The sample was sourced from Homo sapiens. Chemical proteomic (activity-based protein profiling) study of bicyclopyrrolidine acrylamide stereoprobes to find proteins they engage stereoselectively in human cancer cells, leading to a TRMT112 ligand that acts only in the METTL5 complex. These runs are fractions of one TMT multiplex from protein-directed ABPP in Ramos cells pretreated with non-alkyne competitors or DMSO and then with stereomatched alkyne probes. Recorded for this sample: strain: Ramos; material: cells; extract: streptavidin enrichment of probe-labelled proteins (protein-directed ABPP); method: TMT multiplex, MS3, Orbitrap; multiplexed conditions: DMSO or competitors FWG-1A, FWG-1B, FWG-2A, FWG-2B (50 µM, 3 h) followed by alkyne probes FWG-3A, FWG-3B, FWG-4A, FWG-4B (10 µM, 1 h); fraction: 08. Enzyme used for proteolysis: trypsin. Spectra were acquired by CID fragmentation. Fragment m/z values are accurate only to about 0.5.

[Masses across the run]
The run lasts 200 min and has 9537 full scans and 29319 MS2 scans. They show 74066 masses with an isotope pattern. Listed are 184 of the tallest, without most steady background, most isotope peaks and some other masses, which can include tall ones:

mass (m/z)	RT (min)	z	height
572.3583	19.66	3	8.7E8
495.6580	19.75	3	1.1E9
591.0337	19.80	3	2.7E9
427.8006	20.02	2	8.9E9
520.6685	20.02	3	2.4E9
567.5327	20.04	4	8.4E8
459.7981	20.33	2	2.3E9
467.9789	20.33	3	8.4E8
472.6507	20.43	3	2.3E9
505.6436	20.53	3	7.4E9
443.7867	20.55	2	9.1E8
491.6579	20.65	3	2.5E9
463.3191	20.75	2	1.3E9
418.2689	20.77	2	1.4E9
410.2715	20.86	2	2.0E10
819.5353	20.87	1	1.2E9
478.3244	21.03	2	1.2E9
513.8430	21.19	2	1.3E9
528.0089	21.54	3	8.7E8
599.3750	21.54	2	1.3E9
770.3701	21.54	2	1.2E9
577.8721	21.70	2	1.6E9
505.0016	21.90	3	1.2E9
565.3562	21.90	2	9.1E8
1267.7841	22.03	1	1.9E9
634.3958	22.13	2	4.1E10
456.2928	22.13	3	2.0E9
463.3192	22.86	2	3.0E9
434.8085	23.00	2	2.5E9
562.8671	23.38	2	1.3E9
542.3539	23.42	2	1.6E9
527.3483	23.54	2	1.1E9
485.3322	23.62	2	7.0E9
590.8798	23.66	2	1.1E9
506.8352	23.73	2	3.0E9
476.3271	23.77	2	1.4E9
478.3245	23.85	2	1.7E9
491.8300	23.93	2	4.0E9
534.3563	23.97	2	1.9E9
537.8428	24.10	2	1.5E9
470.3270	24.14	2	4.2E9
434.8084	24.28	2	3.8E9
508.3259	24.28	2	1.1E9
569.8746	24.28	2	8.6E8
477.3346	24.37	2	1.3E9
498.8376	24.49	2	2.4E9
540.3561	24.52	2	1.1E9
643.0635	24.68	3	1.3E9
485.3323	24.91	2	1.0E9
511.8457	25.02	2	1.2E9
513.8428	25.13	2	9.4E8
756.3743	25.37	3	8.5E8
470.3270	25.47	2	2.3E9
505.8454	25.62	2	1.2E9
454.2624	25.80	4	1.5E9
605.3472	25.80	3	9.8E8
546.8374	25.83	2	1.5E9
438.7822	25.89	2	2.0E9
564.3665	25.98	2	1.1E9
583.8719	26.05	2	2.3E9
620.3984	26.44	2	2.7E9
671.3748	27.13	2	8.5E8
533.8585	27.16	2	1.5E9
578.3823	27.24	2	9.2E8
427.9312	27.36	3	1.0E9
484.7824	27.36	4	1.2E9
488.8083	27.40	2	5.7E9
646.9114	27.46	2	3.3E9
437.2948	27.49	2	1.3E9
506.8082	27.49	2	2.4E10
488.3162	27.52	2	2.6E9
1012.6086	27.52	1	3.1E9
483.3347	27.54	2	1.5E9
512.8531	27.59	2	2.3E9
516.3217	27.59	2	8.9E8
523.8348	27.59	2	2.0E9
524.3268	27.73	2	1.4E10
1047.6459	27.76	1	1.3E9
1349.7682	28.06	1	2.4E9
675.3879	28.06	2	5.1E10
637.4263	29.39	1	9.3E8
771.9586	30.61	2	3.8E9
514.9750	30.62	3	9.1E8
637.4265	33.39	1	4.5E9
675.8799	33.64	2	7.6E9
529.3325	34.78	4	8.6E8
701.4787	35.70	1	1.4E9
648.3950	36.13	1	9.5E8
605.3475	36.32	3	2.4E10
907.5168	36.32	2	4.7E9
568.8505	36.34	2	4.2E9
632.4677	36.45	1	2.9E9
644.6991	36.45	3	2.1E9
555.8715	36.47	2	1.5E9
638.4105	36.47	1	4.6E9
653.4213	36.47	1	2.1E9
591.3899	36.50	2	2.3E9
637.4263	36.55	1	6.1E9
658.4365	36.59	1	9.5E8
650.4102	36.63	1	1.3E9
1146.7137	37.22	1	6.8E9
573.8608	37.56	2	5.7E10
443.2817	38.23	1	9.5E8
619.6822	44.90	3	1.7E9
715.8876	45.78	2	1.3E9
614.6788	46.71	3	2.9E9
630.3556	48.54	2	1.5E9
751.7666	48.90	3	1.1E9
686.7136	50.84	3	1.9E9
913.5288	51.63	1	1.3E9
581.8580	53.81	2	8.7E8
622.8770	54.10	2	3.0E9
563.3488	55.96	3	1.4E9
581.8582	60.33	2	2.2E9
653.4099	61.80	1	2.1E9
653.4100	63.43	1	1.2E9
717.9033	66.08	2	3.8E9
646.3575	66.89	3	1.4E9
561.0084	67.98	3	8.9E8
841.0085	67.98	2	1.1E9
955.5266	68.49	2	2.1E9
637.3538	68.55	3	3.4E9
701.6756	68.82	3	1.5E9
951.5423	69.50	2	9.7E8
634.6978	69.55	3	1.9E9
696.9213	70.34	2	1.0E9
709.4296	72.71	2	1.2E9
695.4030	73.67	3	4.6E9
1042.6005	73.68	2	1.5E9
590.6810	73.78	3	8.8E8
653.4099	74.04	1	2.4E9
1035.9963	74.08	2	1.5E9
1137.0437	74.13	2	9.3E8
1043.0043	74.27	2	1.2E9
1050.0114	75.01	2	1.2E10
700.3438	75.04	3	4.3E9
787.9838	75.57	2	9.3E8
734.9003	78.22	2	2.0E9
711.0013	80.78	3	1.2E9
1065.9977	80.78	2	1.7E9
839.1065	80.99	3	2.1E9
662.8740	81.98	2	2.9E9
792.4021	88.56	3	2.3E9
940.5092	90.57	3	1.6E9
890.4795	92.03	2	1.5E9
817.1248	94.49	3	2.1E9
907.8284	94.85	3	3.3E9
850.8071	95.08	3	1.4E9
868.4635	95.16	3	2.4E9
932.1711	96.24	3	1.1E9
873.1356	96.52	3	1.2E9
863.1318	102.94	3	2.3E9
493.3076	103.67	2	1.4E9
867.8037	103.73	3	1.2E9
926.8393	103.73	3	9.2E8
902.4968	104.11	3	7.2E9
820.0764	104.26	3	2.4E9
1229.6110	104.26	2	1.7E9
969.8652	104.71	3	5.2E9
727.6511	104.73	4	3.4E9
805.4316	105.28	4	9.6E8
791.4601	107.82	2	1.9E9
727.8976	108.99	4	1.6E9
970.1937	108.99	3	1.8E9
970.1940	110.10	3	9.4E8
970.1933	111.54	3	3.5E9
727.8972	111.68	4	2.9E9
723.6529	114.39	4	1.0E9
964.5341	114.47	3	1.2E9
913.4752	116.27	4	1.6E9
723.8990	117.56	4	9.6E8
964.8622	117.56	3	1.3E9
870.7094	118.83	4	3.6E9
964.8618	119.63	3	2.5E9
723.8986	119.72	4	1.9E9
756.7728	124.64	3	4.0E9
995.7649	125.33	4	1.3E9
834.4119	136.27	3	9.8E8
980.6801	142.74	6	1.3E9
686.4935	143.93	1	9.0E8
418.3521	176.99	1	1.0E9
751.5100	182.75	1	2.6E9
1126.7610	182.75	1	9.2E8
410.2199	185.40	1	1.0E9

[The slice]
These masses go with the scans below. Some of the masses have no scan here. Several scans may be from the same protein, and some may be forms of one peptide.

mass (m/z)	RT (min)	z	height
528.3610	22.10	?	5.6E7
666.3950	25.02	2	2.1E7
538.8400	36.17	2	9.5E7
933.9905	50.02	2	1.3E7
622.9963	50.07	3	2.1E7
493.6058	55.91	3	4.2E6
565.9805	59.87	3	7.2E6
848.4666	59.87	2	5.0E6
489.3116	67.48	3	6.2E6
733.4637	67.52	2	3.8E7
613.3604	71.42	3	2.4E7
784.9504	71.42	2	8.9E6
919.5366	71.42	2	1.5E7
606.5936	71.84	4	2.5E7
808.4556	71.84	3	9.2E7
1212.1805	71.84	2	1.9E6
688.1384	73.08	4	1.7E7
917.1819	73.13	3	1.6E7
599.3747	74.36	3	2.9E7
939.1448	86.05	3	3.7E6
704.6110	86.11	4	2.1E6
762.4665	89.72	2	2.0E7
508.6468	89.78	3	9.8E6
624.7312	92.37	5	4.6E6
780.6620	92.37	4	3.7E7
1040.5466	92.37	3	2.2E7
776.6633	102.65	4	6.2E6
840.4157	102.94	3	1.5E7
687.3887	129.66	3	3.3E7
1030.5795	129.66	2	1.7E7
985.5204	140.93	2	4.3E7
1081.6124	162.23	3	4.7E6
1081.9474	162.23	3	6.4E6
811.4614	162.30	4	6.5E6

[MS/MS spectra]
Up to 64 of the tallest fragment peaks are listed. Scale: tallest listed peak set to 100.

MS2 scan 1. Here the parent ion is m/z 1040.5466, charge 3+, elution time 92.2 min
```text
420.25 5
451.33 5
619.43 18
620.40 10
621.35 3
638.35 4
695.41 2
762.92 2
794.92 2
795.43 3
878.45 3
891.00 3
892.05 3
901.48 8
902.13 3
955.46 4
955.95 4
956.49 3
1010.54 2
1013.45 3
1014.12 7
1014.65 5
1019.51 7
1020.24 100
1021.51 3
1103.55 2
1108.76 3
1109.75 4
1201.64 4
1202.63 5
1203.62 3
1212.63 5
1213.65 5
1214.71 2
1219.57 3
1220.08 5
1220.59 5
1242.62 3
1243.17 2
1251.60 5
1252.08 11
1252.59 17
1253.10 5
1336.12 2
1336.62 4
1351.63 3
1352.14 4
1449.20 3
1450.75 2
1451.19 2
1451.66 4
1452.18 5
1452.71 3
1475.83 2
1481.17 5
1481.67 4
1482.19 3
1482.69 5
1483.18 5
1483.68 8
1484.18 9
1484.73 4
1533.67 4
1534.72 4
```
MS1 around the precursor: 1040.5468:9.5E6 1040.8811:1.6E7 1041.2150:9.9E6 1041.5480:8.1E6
First choice: [TMTpro]-DFAGPYFVSEDNM[Oxidation]AFGK[TMTpro]PAK[TMTpro]
Match confidence: 90%
Explained peaks:
mz,ion
420.25,b1
451.33,y1
619.43,y3
638.35,b3
695.41,b4
955.46,b6
1108.76,y5
1201.64,b8

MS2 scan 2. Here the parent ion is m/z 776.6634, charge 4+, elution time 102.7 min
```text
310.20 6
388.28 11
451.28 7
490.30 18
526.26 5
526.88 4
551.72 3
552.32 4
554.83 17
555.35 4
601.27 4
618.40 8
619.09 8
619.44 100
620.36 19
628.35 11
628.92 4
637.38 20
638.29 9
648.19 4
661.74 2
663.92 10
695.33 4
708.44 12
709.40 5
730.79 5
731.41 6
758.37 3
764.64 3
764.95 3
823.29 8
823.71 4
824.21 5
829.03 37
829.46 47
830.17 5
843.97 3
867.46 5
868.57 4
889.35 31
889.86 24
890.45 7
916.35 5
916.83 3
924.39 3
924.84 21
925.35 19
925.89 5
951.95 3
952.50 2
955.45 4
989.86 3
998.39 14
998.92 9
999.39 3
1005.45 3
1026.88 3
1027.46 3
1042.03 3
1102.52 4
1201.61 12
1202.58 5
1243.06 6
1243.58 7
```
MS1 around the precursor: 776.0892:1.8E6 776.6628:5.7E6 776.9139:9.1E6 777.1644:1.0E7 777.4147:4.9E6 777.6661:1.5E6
Relative to scan 1, the neutral mass is about 15.99 Da lighter. Shared peaks include scan 1's b4, b6, b8, y1 and y3.
First choice: [TMTpro]-DFAGPYFVSEDNMAFGK[TMTpro]PAK[TMTpro]
Match confidence: 99%
Explained peaks:
mz,ion
310.20,y3++
451.28,y1
554.83,y5++
619.44,y3
620.36,y3 isotope
628.35,y6++
663.92,y7++
695.33,b4
843.97,y10++
889.35,b13++
924.84,b14++
951.95,y12++
955.45,b6
998.39,b15++
1102.52,b7
1201.61,b8
1202.58,b8 isotope
1243.06,b17++

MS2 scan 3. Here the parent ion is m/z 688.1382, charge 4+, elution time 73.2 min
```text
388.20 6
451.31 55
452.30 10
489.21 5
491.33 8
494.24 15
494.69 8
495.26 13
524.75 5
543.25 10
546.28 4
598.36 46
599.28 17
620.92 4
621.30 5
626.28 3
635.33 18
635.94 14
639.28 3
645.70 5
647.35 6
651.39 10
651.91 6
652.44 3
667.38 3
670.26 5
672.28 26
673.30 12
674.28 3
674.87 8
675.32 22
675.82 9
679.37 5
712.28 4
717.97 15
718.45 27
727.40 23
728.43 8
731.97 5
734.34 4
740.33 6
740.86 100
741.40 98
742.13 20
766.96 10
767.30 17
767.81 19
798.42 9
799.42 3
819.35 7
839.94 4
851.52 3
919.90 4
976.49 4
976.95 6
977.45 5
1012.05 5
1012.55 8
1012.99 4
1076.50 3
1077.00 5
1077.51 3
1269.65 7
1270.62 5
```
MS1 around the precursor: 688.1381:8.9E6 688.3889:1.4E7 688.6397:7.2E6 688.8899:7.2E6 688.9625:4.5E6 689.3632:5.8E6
First choice: [TMTpro]-QLTSQDAK[TMTpro]PTC[Carbamidomethyl]LAEFK[TMTpro]
Match confidence: 99%
Explained peaks:
mz,ion
451.31,y1
452.30,y1 isotope
546.28,b2
598.36,y2
599.28,y2 isotope
635.33,y8++
647.35,b3
727.40,y3
728.43,y3 isotope
734.34,b4
740.86,b8++
798.42,y4
799.42,y4 isotope
839.94,b10++
851.52,y9++
919.90,b11++
976.49,b12++
977.45,b6
1012.05,b13++
1076.50,b14++
1269.65,y8
1270.62,y8 isotope

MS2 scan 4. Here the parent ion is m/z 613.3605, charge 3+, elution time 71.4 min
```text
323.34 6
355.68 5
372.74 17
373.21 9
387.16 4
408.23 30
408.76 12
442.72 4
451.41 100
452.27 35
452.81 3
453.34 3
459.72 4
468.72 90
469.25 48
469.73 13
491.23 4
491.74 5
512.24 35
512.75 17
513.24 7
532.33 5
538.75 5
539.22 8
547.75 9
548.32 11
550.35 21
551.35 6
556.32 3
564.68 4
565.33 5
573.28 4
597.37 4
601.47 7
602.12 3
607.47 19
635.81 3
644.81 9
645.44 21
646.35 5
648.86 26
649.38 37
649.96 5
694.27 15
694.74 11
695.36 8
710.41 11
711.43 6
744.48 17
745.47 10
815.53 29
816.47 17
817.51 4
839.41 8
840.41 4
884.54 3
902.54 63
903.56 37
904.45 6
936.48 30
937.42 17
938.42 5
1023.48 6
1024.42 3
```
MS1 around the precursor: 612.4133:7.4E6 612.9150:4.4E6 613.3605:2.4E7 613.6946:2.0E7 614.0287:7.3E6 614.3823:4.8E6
First choice: [TMTpro]-NILVASPEC[Carbamidomethyl]VK[TMTpro]
Match confidence: 99%
Explained peaks:
mz,ion
355.68,y3++
372.74,b4++
408.23,b5++
442.72,b6-H2O++
451.41,y1
452.27,y1 isotope
468.72,y5++
512.24,y6++
547.75,y7++
550.35,y2
551.35,y2 isotope
597.37,y8++
607.47,prec-H2O+++
635.81,b9-H2O++
644.81,b9++ or y9-H2O++
645.44,b3
646.35,b3 isotope
694.27,b10++
710.41,y3
711.43,y3 isotope
744.48,b4
745.47,b4 isotope
815.53,b5
816.47,b5 isotope
839.41,y4
840.41,y4 isotope
884.54,b6-H2O
902.54,b6
903.56,b6 isotope
936.48,y5
937.42,y5 isotope
1023.48,y6
1024.42,y6 isotope

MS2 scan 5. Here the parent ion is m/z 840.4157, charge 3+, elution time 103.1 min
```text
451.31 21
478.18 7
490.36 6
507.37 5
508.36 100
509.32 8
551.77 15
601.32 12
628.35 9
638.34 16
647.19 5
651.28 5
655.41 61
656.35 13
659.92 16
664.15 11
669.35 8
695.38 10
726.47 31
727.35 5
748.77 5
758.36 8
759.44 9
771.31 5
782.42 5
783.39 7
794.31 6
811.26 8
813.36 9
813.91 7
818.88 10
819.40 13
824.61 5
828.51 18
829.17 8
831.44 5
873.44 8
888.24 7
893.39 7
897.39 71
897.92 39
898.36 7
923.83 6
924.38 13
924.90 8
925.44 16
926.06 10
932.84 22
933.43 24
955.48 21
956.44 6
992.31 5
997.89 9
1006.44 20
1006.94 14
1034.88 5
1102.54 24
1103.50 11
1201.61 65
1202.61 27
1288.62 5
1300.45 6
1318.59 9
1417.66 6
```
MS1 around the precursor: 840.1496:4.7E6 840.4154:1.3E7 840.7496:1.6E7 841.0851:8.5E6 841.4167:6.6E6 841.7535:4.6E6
Relative to scan 1, the neutral mass is about 600.39 Da lighter. Recurring here: scan 1's b3, b4, b6, b8 and y1. Shifted by that mass: scan 1's y5 to 508.36 (y2 here).
First choice: [TMTpro]-DFAGPYFVSEDNM[Oxidation]AFGK[TMTpro]
Match confidence: 99%
Explained peaks:
mz,ion
451.31,y1
490.36,y2-H2O
508.36,y2
509.32,y2 isotope
551.77,y7++ or b7++
601.32,b8++
638.34,b3
655.41,y3
656.35,y3 isotope
659.92,y9++
695.38,b4
726.47,y4
727.35,y4 isotope
873.44,y5
897.39,b13++
924.38,b14-H2O++ or b14-NH3++
955.48,b6
956.44,b6 isotope
1006.44,b15++
1034.88,b16++
1102.54,y7 or b7
1201.61,b8
1202.61,b8 isotope
1288.62,b9
1318.59,y9

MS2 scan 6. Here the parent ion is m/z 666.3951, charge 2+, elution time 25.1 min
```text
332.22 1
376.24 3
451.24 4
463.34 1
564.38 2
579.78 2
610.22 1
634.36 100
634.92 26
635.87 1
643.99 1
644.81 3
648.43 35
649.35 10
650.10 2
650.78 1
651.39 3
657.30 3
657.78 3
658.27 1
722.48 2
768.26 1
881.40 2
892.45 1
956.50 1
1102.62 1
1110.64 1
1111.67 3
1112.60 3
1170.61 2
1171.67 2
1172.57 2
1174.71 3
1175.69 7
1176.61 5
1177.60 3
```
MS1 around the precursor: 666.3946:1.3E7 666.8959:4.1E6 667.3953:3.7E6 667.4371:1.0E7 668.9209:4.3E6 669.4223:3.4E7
First choice: [TMTpro]-ASM[Oxidation]ASLK[TMTpro]
Match confidence: 99%
Explained peaks:
mz,ion
376.24,b1
451.24,y1
564.38,y2
634.36,y3-NH3
651.39,y3
657.30,prec-H2O++
881.40,b6

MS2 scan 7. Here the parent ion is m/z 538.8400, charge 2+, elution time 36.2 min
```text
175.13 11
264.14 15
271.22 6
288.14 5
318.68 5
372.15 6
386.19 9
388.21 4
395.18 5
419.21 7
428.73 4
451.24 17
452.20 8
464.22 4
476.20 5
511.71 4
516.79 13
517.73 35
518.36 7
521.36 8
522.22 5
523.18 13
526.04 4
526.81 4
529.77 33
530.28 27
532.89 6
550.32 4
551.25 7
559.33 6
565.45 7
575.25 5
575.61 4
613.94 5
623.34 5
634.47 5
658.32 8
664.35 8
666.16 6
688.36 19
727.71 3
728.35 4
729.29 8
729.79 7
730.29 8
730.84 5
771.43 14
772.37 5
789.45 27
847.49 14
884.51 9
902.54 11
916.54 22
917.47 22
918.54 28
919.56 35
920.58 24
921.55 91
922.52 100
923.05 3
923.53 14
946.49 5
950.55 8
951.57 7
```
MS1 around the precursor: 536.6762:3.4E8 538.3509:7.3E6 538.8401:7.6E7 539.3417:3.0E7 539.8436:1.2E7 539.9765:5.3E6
First choice: [TMTpro]-NVGLTLR
Match confidence: 80%
Explained peaks:
mz,ion
175.13,y1
288.14,y2
372.15,y3-NH3
419.21,b1
518.36,b2
529.77,prec-H2O++
559.33,y5
575.25,b3
658.32,y6
688.36,b4
771.43,b5-H2O
789.45,b5
884.51,b6-H2O
902.54,b6

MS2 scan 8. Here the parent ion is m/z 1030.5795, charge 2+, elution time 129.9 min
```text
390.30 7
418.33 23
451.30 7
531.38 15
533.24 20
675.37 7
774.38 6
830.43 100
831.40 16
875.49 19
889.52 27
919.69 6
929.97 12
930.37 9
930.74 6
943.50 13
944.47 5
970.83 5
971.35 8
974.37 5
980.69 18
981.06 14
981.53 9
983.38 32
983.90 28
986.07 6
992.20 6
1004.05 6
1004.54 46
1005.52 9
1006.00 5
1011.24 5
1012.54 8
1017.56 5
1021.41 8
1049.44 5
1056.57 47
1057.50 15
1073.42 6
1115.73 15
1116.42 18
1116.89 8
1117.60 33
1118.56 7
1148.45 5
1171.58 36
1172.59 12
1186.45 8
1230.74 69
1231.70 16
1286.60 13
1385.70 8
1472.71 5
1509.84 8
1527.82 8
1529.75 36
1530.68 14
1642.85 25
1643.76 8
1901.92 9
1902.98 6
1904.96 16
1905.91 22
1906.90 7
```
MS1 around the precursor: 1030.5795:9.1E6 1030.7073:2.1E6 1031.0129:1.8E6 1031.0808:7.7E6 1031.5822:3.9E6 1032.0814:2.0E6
First choice: [TMTpro]-LIGSVDDLLPSLPSSSR
Match confidence: 99%
Explained peaks:
mz,ion
390.30,a1
418.33,b1
531.38,b2
533.24,y5
675.37,b4
774.38,b5
830.43,y8
831.40,y8 isotope
889.52,b6
943.50,y9
944.47,y9 isotope
1004.54,b7
1005.52,b7 isotope
1021.41,prec-H2O++
1056.57,y10
1057.50,y10 isotope
1117.60,b8
1118.56,b8 isotope
1171.58,y11
1172.59,y11 isotope
1230.74,b9
1231.70,b9 isotope
1286.60,y12
1385.70,y13
1472.71,y14
1509.84,b12-H2O
1527.82,b12
1529.75,y15
1530.68,y15 isotope
1642.85,y16
1643.76,y16 isotope

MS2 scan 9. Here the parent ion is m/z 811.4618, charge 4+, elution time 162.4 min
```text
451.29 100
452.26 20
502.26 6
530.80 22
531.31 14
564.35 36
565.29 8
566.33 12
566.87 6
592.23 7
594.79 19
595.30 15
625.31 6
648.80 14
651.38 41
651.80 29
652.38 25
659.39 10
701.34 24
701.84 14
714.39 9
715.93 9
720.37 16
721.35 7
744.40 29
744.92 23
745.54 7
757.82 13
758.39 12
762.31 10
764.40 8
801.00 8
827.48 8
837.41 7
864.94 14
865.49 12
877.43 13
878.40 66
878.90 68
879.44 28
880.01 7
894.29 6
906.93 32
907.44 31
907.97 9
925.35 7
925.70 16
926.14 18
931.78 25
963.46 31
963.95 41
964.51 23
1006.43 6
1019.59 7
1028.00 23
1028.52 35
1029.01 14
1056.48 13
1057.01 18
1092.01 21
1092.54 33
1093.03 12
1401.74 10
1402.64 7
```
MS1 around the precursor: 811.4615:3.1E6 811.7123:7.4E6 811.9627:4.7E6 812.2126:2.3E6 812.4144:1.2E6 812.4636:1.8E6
First choice: [TMTpro]-C[Carbamidomethyl]LPLEEGQAVLQLGIEGAPQALSIK[TMTpro]
Match confidence: 99%
Explained peaks:
mz,ion
451.29,y1
452.26,y1 isotope
530.80,y7++
564.35,y2
565.29,y2 isotope
566.33,y8++
594.79,y9++
651.38,y3
659.39,y10++
715.93,y11++
744.40,y12++
764.40,y4
801.00,y13++
864.94,y14++
878.90,b13++
906.93,b14++
963.95,b15++
1006.43,y17++
1028.00,b16++
1057.01,b17++
1092.54,b18++
1401.74,b10
1402.64,b10 isotope

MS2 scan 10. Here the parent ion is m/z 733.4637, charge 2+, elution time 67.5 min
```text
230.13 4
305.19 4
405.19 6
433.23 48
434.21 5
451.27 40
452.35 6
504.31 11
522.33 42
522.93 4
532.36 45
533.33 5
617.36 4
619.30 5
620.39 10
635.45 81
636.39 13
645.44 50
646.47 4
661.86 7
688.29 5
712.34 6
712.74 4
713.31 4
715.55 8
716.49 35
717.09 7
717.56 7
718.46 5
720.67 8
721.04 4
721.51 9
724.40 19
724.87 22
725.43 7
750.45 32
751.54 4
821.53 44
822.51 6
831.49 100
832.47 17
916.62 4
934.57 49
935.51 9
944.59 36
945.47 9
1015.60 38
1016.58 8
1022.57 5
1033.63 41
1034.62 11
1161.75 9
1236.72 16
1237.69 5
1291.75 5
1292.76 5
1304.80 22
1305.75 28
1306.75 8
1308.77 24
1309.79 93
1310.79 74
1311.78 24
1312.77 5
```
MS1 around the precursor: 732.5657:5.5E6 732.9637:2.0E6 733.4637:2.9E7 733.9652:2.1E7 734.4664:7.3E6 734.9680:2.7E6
First choice: [TMTpro]-QVLADIAK[TMTpro]
Match confidence: 99%
Explained peaks:
mz,ion
405.19,a1
433.23,b1
451.27,y1
452.35,y1 isotope
504.31,a2 or y2-H2O
522.33,y2
532.36,b2
533.33,b2 isotope
635.45,y3
636.39,y3 isotope
645.44,b3
646.47,b3 isotope
716.49,b4
724.40,prec-H2O++
750.45,y4
751.54,y4 isotope
821.53,y5
822.51,y5 isotope
831.49,b5
832.47,b5 isotope
934.57,y6
935.51,y6 isotope
944.59,b6
945.47,b6 isotope
1015.60,b7
1033.63,y7
1034.62,y7 isotope

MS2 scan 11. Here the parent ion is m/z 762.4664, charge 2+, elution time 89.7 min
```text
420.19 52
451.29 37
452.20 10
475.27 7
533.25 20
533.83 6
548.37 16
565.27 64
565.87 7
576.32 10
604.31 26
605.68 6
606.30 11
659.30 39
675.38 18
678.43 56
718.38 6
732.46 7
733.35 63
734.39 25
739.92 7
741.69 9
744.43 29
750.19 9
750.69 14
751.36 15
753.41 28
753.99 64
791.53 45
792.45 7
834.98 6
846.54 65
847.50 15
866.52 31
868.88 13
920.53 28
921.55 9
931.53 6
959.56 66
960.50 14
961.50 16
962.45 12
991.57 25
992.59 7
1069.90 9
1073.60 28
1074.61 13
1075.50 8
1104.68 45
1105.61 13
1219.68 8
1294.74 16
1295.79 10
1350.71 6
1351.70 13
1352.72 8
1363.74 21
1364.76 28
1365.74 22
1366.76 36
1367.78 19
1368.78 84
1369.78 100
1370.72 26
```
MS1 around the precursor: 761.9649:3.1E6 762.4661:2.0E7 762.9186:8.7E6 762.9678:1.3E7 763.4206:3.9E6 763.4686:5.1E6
First choice: [TMTpro]-DLAELINK[TMTpro]
Match confidence: 99%
Explained peaks:
mz,ion
420.19,b1
451.29,y1
452.20,y1 isotope
533.25,b2
548.37,y2-NH3
565.27,y2
576.32,a3
604.31,b3
678.43,y3
733.35,b4
734.39,b4 isotope
753.41,prec-H2O++
791.53,y4
792.45,y4 isotope
846.54,b5
847.50,b5 isotope
920.53,y5
921.55,y5 isotope
931.53,a6
959.56,b6
960.50,b6 isotope
991.57,y6
992.59,y6 isotope
1073.60,b7
1074.61,b7 isotope
1104.68,y7
1105.61,y7 isotope

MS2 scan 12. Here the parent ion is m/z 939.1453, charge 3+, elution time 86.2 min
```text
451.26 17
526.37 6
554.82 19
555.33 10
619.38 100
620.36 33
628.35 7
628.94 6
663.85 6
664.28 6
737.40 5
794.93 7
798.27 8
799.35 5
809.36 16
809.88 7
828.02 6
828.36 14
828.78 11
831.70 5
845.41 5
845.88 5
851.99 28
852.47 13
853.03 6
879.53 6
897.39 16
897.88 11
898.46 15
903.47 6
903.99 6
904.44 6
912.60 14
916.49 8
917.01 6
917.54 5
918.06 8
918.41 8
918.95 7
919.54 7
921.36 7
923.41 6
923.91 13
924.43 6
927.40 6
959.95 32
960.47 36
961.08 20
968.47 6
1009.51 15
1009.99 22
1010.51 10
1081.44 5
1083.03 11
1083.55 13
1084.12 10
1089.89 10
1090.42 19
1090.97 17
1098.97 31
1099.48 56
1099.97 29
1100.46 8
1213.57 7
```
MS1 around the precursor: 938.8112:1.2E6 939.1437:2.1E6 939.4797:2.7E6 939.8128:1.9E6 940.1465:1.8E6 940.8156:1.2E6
Against scan 1, this peptide measures about 304.20 Da lighter. Recurring here: scan 1's y1 and y3. Moved by the same mass: that scan's b8 to 897.39.
First choice: DFAGPYFVSEDNM[Oxidation]AFGK[TMTpro]PAK[TMTpro]
Match confidence: 99%
Explained peaks:
mz,ion
451.26,y1
526.37,y4++
554.82,y5++
619.38,y3
620.36,y3 isotope
798.27,b7
799.35,b7 isotope
809.36,y16+++
828.36,y17+++
852.47,y10++
897.39,b8
916.49,y11++
960.47,y12++
1009.99,y13++
1083.55,y14++
1099.48,b17++

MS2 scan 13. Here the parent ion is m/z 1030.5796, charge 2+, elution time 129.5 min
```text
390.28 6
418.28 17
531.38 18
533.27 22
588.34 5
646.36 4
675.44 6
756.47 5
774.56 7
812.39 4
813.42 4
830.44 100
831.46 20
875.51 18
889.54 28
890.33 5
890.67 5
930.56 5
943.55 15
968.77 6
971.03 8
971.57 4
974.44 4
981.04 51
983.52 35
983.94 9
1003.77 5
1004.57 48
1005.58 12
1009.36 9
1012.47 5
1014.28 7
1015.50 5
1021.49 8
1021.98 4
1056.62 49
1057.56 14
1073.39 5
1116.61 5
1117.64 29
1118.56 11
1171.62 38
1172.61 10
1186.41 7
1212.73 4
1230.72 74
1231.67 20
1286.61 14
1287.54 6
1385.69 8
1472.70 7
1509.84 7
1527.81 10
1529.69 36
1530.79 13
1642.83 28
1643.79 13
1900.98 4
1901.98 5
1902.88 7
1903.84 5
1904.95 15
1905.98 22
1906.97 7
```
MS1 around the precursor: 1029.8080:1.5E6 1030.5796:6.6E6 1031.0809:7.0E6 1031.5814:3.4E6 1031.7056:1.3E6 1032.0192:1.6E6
Same precursor as scan 8 and at about the same time. Shared peaks include scan 8's y9, y10, y11, y12, y13, y14, y15 and y16.
First choice: [TMTpro]-LIGSVDDLLPSLPSSSR
Match confidence: 99%
Explained peaks:
mz,ion
390.28,a1
418.28,b1
531.38,b2
533.27,y5
588.34,b3
646.36,y6
675.44,b4
756.47,b5-H2O
774.56,b5
812.39,y8-H2O
813.42,y8-NH3
830.44,y8
831.46,y8 isotope
889.54,b6
943.55,y9
1004.57,b7
1005.58,b7 isotope
1021.49,prec-H2O++
1056.62,y10
1057.56,y10 isotope
1117.64,b8
1118.56,b8 isotope
1171.62,y11
1172.61,y11 isotope
1212.73,b9-H2O
1230.72,b9
1231.67,b9 isotope
1286.61,y12
1287.54,y12 isotope
1385.69,y13
1472.70,y14
1509.84,b12-H2O
1527.81,b12
1529.69,y15
1530.79,y15 isotope
1642.83,y16
1643.79,y16 isotope

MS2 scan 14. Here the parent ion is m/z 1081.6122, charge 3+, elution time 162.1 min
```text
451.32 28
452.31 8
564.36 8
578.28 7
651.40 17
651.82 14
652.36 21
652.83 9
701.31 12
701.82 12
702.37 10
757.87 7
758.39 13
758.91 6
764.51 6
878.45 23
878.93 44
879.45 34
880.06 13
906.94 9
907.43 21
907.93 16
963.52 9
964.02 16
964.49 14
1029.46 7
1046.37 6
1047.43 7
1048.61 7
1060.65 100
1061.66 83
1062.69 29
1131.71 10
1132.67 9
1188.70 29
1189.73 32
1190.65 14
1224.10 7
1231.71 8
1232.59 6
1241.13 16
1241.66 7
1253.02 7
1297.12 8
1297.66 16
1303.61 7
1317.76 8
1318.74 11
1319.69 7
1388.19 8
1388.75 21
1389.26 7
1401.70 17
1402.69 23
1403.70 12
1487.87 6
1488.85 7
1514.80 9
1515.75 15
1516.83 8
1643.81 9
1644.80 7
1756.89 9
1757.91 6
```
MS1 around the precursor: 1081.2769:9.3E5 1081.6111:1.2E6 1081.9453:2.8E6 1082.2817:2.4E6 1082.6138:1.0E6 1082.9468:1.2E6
The same neutral mass as scan 9, at another charge and at about the same time. Recurring here: scan 9's b10, b13++, b14++, b15++, y1, y2, y3 and y4.
First choice: [TMTpro]-C[Carbamidomethyl]LPLEEGQAVLQLGIEGAPQALSIK[TMTpro]
Match confidence: 99%
Explained peaks:
mz,ion
451.32,y1
452.31,y1 isotope
564.36,y2
578.28,b2
651.40,y3
651.82,b9++
701.31,b10++
757.87,b11++
764.51,y4
878.93,b13++
907.43,b14++
964.02,b15++
1060.65,y7
1061.66,y7 isotope
1131.71,y8
1188.70,y9
1231.71,b8
1232.59,b8 isotope
1317.76,y10
1401.70,b10
1487.87,y12
1488.85,y12 isotope
1514.80,b11

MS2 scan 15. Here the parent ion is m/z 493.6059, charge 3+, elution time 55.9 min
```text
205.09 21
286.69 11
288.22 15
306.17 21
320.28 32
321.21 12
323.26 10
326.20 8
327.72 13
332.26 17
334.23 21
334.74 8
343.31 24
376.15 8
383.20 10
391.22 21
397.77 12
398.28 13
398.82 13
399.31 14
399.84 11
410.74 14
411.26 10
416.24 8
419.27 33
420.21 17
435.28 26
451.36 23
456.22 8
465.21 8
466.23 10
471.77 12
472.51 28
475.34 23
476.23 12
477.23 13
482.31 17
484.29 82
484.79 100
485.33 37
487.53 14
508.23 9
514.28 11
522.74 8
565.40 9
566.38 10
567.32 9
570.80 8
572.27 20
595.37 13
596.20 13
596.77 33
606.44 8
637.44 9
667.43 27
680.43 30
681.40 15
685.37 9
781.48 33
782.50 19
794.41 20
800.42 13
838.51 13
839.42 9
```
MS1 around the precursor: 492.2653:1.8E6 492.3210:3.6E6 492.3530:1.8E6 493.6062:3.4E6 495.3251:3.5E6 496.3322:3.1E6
First choice: [TMTpro]-NPYDLHFIR
Match confidence: 99%
Explained peaks:
mz,ion
286.69,y4++
288.22,y2
343.31,y5++
391.22,a1
397.77,b4++
419.27,b1
435.28,y3
482.31,y7++
522.74,b6++
572.27,y4
596.77,b7++
685.37,y5
794.41,b4
800.42,y6

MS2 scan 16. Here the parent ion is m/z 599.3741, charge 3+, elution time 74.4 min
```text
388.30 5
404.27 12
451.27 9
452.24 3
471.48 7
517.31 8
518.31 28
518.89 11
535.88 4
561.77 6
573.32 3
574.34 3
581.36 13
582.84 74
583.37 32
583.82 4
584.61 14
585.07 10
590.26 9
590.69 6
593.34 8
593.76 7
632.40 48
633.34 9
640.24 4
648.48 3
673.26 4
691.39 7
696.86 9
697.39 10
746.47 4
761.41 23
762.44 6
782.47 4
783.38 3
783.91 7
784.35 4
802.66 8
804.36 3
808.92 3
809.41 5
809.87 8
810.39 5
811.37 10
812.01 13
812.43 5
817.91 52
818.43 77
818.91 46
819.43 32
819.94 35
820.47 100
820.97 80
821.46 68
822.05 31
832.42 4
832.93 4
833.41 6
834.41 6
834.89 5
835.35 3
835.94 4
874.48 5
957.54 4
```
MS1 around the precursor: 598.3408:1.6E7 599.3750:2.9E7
First choice: unknown

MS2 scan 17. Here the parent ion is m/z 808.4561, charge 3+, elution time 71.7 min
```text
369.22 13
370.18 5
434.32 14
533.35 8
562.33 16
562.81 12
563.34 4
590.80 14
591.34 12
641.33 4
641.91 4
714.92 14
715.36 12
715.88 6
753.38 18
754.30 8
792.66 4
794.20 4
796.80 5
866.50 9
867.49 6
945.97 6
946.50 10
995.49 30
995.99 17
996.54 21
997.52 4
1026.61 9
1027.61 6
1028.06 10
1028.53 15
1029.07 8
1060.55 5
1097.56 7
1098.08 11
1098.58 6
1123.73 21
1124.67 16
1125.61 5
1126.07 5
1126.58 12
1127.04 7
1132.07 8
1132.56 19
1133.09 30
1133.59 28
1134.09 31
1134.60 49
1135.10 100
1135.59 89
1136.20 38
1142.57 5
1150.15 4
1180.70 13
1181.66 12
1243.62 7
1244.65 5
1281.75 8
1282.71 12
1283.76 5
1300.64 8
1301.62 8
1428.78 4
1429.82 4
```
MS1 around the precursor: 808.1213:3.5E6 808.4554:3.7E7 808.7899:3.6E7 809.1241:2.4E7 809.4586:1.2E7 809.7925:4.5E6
First choice: [TMTpro]-EVGYLEFTGPPQK[TMTpro]PPR
Match confidence: 99%
Explained peaks:
mz,ion
369.22,y3
370.18,y3 isotope
434.32,b1
533.35,b2
562.33,a3 or y7++
590.80,y8++
641.33,y9++
714.92,y10++
753.38,b4
754.30,b4 isotope
866.50,b5
867.49,b5 isotope
946.50,y14++
995.99,y15++
1026.61,y6
1027.61,y6 isotope
1028.53,b13++
1123.73,y7
1124.67,y7 isotope
1142.57,b7
1180.70,y8
1181.66,y8 isotope
1243.62,b8
1244.65,b8 isotope
1281.75,y9
1282.71,b9-H2O
1283.76,b9-H2O isotope
1300.64,b9
1301.62,b9 isotope
1428.78,y10
1429.82,y10 isotope

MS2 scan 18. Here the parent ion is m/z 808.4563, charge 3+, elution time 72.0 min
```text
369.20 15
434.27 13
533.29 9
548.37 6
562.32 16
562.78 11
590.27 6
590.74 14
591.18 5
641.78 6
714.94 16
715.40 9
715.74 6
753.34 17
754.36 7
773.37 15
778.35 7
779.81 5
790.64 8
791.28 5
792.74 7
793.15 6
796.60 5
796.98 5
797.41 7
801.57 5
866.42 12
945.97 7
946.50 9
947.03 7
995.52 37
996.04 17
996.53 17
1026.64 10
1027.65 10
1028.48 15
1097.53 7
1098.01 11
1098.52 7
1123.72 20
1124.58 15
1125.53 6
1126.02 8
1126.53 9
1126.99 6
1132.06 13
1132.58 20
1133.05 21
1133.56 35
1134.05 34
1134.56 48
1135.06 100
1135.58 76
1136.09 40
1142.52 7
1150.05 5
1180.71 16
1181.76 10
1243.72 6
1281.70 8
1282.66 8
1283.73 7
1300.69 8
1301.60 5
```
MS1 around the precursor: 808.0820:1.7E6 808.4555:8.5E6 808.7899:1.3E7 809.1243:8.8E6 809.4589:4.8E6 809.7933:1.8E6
The same precursor as scan 17 and at about the same time. Recurring here: scan 17's y6, y7, y8, y8++, y9, y10++, y14++ and y15++.
First choice: [TMTpro]-EVGYLEFTGPPQK[TMTpro]PPR
Match confidence: 99%
Explained peaks:
mz,ion
369.20,y3
434.27,b1
533.29,b2
562.32,a3 or y7++
590.27,b3
590.74,y8++
714.94,y10++
753.34,b4
754.36,b4 isotope
801.57,y4
866.42,b5
946.50,y14++
996.04,y15++
1026.64,y6
1028.48,b13++
1123.72,y7
1142.52,b7
1180.71,y8
1181.76,y8 isotope
1243.72,b8
1281.70,y9
1282.66,b9-H2O
1283.73,b9-H2O isotope
1300.69,b9
1301.60,b9 isotope

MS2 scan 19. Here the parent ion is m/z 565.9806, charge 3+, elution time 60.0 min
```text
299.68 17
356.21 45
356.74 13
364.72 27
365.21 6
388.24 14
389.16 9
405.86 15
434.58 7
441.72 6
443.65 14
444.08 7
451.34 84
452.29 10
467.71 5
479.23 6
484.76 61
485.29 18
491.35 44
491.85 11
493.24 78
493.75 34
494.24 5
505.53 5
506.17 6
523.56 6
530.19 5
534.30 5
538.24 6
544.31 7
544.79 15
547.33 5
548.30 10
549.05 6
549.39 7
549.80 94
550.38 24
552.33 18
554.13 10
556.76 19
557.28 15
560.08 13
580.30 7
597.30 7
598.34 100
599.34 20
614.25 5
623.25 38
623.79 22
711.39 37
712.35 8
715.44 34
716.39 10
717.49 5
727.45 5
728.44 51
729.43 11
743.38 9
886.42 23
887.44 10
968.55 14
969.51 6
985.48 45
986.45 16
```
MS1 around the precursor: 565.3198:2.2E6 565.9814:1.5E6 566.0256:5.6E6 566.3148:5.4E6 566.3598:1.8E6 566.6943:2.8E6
First choice: [TMTpro]-FM[Oxidation]SEAVIM[Oxidation]K[TMTpro]
Match confidence: 99%
Explained peaks:
mz,ion
299.68,y2++
356.21,y3++
405.86,y4++
443.65,b5++
451.34,y1
493.24,b6++
549.80,b7++ or y7++
560.08,prec-H2O+++
580.30,y2-H2O
598.34,y2
623.79,b8++
711.39,y3
712.35,y3 isotope
886.42,b5
887.44,b5 isotope
985.48,b6
986.45,b6 isotope

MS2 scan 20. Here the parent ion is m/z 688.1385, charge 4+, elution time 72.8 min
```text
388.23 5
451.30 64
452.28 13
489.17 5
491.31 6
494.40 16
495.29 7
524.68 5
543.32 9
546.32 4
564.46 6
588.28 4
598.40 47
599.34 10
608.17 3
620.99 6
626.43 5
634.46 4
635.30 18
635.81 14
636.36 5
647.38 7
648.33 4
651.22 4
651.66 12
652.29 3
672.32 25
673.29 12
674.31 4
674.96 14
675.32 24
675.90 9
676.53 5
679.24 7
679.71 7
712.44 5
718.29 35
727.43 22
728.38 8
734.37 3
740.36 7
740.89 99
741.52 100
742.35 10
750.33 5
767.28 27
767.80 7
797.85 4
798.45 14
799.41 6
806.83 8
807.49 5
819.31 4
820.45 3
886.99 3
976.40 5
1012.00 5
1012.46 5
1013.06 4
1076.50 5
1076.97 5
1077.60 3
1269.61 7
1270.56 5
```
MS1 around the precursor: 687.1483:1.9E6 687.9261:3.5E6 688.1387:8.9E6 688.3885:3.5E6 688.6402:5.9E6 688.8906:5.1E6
Same precursor as scan 3 and at about the same time. Recurring here: that scan's b4, b8++, y1, y2, y3, y4, y8 and y8++.
First choice: [TMTpro]-QLTSQDAK[TMTpro]PTC[Carbamidomethyl]LAEFK[TMTpro]
Match confidence: 99%
Explained peaks:
mz,ion
451.30,y1
452.28,y1 isotope
546.32,b2
598.40,y2
599.34,y2 isotope
635.30,y8++
647.38,b3
727.43,y3
728.38,y3 isotope
734.37,b4
740.89,b8++
798.45,y4
799.41,y4 isotope
886.99,y10++
1269.61,y8
1270.56,y8 isotope

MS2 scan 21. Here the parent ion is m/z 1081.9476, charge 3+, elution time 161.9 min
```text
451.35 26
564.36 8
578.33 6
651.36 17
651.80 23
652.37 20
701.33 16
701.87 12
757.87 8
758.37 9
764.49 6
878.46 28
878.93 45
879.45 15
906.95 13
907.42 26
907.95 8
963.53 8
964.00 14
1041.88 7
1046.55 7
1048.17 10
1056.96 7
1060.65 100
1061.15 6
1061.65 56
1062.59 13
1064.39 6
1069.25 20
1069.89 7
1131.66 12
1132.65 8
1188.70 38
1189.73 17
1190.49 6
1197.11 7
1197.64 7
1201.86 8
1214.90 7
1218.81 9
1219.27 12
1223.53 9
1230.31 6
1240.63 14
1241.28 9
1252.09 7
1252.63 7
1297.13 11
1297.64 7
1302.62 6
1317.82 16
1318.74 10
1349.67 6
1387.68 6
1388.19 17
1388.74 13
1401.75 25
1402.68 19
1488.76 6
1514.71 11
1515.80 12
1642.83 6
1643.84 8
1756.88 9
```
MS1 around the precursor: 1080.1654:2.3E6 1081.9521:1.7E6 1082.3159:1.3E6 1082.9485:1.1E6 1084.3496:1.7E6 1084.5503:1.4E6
First choice: [TMTpro]-C[Carbamidomethyl]LPLEEGQAVLQLGIEGAPQALSIK[TMTpro] at M+1
Match confidence: 85%
Not ruled out: [TMTpro]-C[Carbamidomethyl]LPLEEGQAVLQ[Deamidated]LGIEGAPQALSIK[TMTpro] (5%)
Either deamidation, or the instrument picked a heavier isotope.
Explained peaks for the first candidate:
mz,ion
451.35,y1
564.36,y2
578.33,b2
651.36,y3
764.49,y4
878.93,b13++
907.42,b14++
964.00,b15++
1046.55,b6
1060.65,y7
1131.66,y8
1132.65,y8 isotope
1188.70,y9
1189.73,y9 isotope
1219.27,y21-H2O++
1240.63,b21++
1297.13,b22++
1302.62,b9
1317.82,y10
1318.74,y10 isotope
1387.68,b24-H2O++
1401.75,b10
1402.68,b10 isotope
1514.71,b11
1515.80,b11 isotope
1642.83,b12
1643.84,b12 isotope

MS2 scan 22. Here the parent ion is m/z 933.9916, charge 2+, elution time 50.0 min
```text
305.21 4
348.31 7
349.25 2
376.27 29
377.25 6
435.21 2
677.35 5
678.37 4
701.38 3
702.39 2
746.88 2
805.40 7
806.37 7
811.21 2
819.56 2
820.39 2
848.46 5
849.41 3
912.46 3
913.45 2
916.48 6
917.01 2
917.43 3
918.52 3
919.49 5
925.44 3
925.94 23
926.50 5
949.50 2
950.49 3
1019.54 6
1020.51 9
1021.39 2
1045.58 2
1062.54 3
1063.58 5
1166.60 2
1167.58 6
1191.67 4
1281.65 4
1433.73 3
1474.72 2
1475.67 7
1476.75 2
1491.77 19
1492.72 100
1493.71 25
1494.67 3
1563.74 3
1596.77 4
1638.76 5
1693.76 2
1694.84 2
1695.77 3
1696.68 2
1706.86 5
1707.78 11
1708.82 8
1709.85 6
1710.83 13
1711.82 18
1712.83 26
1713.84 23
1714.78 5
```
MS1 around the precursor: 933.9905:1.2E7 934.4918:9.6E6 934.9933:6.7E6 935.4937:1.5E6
First choice: [TMTpro]-APNNFTIQNQYPR
Match confidence: 99%
Explained peaks:
mz,ion
348.31,a1
376.27,b1
377.25,b1 isotope
435.21,y3
677.35,y5
701.38,b4
805.40,y6
820.39,a5
848.46,b5
849.41,b5 isotope
918.52,y7
925.94,prec-NH3++
949.50,b6
1019.54,y8
1045.58,b7-NH3
1062.54,b7
1166.60,y9
1474.72,y12-NH3
1491.77,y12

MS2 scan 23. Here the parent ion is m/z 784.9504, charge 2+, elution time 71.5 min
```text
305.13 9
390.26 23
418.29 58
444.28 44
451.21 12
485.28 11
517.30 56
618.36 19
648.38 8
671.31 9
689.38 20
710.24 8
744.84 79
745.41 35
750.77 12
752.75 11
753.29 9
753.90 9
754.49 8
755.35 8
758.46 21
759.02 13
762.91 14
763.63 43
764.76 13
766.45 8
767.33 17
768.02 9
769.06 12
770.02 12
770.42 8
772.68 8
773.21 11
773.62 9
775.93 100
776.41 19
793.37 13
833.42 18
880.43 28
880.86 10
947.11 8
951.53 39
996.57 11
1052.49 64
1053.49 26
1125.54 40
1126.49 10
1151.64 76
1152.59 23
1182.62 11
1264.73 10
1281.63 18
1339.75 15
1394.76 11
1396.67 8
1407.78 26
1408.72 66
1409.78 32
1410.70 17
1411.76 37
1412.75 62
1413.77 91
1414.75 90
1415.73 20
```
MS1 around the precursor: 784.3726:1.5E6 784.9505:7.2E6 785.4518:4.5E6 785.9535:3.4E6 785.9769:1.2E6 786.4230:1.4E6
First choice: [TMTpro]-LVTASGYEGVLR
Match confidence: 99%
Explained peaks:
mz,ion
390.26,a1
418.29,b1
444.28,y4
517.30,b2
618.36,b3
689.38,b4
758.46,b5-H2O
775.93,prec-H2O++
793.37,y7
833.42,b6
880.43,y8
951.53,y9
996.57,b7
1052.49,y10
1053.49,y10 isotope
1125.54,b8
1126.49,b8 isotope
1151.64,y11
1152.59,y11 isotope
1182.62,b9
1281.63,b10
1394.76,b11

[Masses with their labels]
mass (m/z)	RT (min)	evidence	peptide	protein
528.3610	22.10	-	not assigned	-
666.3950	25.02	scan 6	[TMTpro]-ASM[Oxidation]ASLK[TMTpro]	LARP7
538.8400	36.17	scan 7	[TMTpro]-NVGLTLR (uncertain)	PTK2B, if the peptide is right
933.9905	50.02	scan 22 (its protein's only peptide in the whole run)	[TMTpro]-APNNFTIQNQYPR	PEG10 (rests on one peptide)
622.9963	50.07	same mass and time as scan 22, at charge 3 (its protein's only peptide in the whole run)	[TMTpro]-APNNFTIQNQYPR	PEG10 (rests on one peptide)
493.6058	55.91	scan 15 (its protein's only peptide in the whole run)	[TMTpro]-NPYDLHFIR	GAREM1 (rests on one peptide)
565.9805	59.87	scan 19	[TMTpro]-FM[Oxidation]SEAVIM[Oxidation]K[TMTpro]	PTK2B
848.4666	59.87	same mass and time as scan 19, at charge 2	[TMTpro]-FM[Oxidation]SEAVIM[Oxidation]K[TMTpro]	PTK2B
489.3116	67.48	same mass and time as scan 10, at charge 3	[TMTpro]-QVLADIAK[TMTpro]	LARP7
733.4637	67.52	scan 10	[TMTpro]-QVLADIAK[TMTpro]	LARP7
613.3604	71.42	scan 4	[TMTpro]-NILVASPEC[Carbamidomethyl]VK[TMTpro]	PTK2B
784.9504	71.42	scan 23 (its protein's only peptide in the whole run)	[TMTpro]-LVTASGYEGVLR	DTX1 (rests on one peptide)
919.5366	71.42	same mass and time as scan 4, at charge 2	[TMTpro]-NILVASPEC[Carbamidomethyl]VK[TMTpro]	PTK2B
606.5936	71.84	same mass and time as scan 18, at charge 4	[TMTpro]-EVGYLEFTGPPQK[TMTpro]PPR	PTK2B
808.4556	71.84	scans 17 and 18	[TMTpro]-EVGYLEFTGPPQK[TMTpro]PPR	PTK2B
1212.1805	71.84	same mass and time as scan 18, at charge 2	[TMTpro]-EVGYLEFTGPPQK[TMTpro]PPR	PTK2B
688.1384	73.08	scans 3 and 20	[TMTpro]-QLTSQDAK[TMTpro]PTC[Carbamidomethyl]LAEFK[TMTpro]	PTK2B
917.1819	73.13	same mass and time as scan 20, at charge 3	[TMTpro]-QLTSQDAK[TMTpro]PTC[Carbamidomethyl]LAEFK[TMTpro]	PTK2B
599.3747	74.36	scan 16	not assigned	-
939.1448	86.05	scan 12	DFAGPYFVSEDNM[Oxidation]AFGK[TMTpro]PAK[TMTpro]	TMEM222
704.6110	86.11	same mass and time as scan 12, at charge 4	DFAGPYFVSEDNM[Oxidation]AFGK[TMTpro]PAK[TMTpro]	TMEM222
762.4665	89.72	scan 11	[TMTpro]-DLAELINK[TMTpro]	PTK2B
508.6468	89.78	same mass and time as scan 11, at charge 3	[TMTpro]-DLAELINK[TMTpro]	PTK2B
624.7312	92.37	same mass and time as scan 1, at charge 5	[TMTpro]-DFAGPYFVSEDNM[Oxidation]AFGK[TMTpro]PAK[TMTpro]	TMEM222
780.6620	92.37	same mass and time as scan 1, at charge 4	[TMTpro]-DFAGPYFVSEDNM[Oxidation]AFGK[TMTpro]PAK[TMTpro]	TMEM222
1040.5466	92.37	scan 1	[TMTpro]-DFAGPYFVSEDNM[Oxidation]AFGK[TMTpro]PAK[TMTpro]	TMEM222
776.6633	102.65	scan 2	[TMTpro]-DFAGPYFVSEDNMAFGK[TMTpro]PAK[TMTpro]	TMEM222
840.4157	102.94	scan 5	[TMTpro]-DFAGPYFVSEDNM[Oxidation]AFGK[TMTpro]	TMEM222
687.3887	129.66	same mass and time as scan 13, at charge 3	[TMTpro]-LIGSVDDLLPSLPSSSR	PTK2B
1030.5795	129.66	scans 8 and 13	[TMTpro]-LIGSVDDLLPSLPSSSR	PTK2B
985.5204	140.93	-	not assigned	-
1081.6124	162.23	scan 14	[TMTpro]-C[Carbamidomethyl]LPLEEGQAVLQLGIEGAPQALSIK[TMTpro]	PTK2B
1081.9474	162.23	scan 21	[TMTpro]-C[Carbamidomethyl]LPLEEGQAVLQLGIEGAPQALSIK[TMTpro] at M+1	PTK2B
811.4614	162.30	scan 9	[TMTpro]-C[Carbamidomethyl]LPLEEGQAVLQLGIEGAPQALSIK[TMTpro]	PTK2B

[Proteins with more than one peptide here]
- Scans 1, 2, 5 and 12: 2 peptides of Transmembrane protein 222 (TMEM222, Q9H0R3). These scans cover residues 85-104 of its 208 residues.
- Scans 3, 4, 8, 9, 11, 13, 14, 17, 18, 19, 20 and 21: 7 peptides of Protein-tyrosine kinase 2-beta (PTK2B, Q14289). These scans cover residues 288-303, 310-334, 471-479, 554-564, 846-861, 920-936 and 949-956 of its 1009 residues. Scan 7 may belong here too.
- Scans 6 and 10: 2 peptides of La-related protein 7 (LARP7, Q4G0J3). These scans cover residues 33-40 and 397-403 of its 582 residues.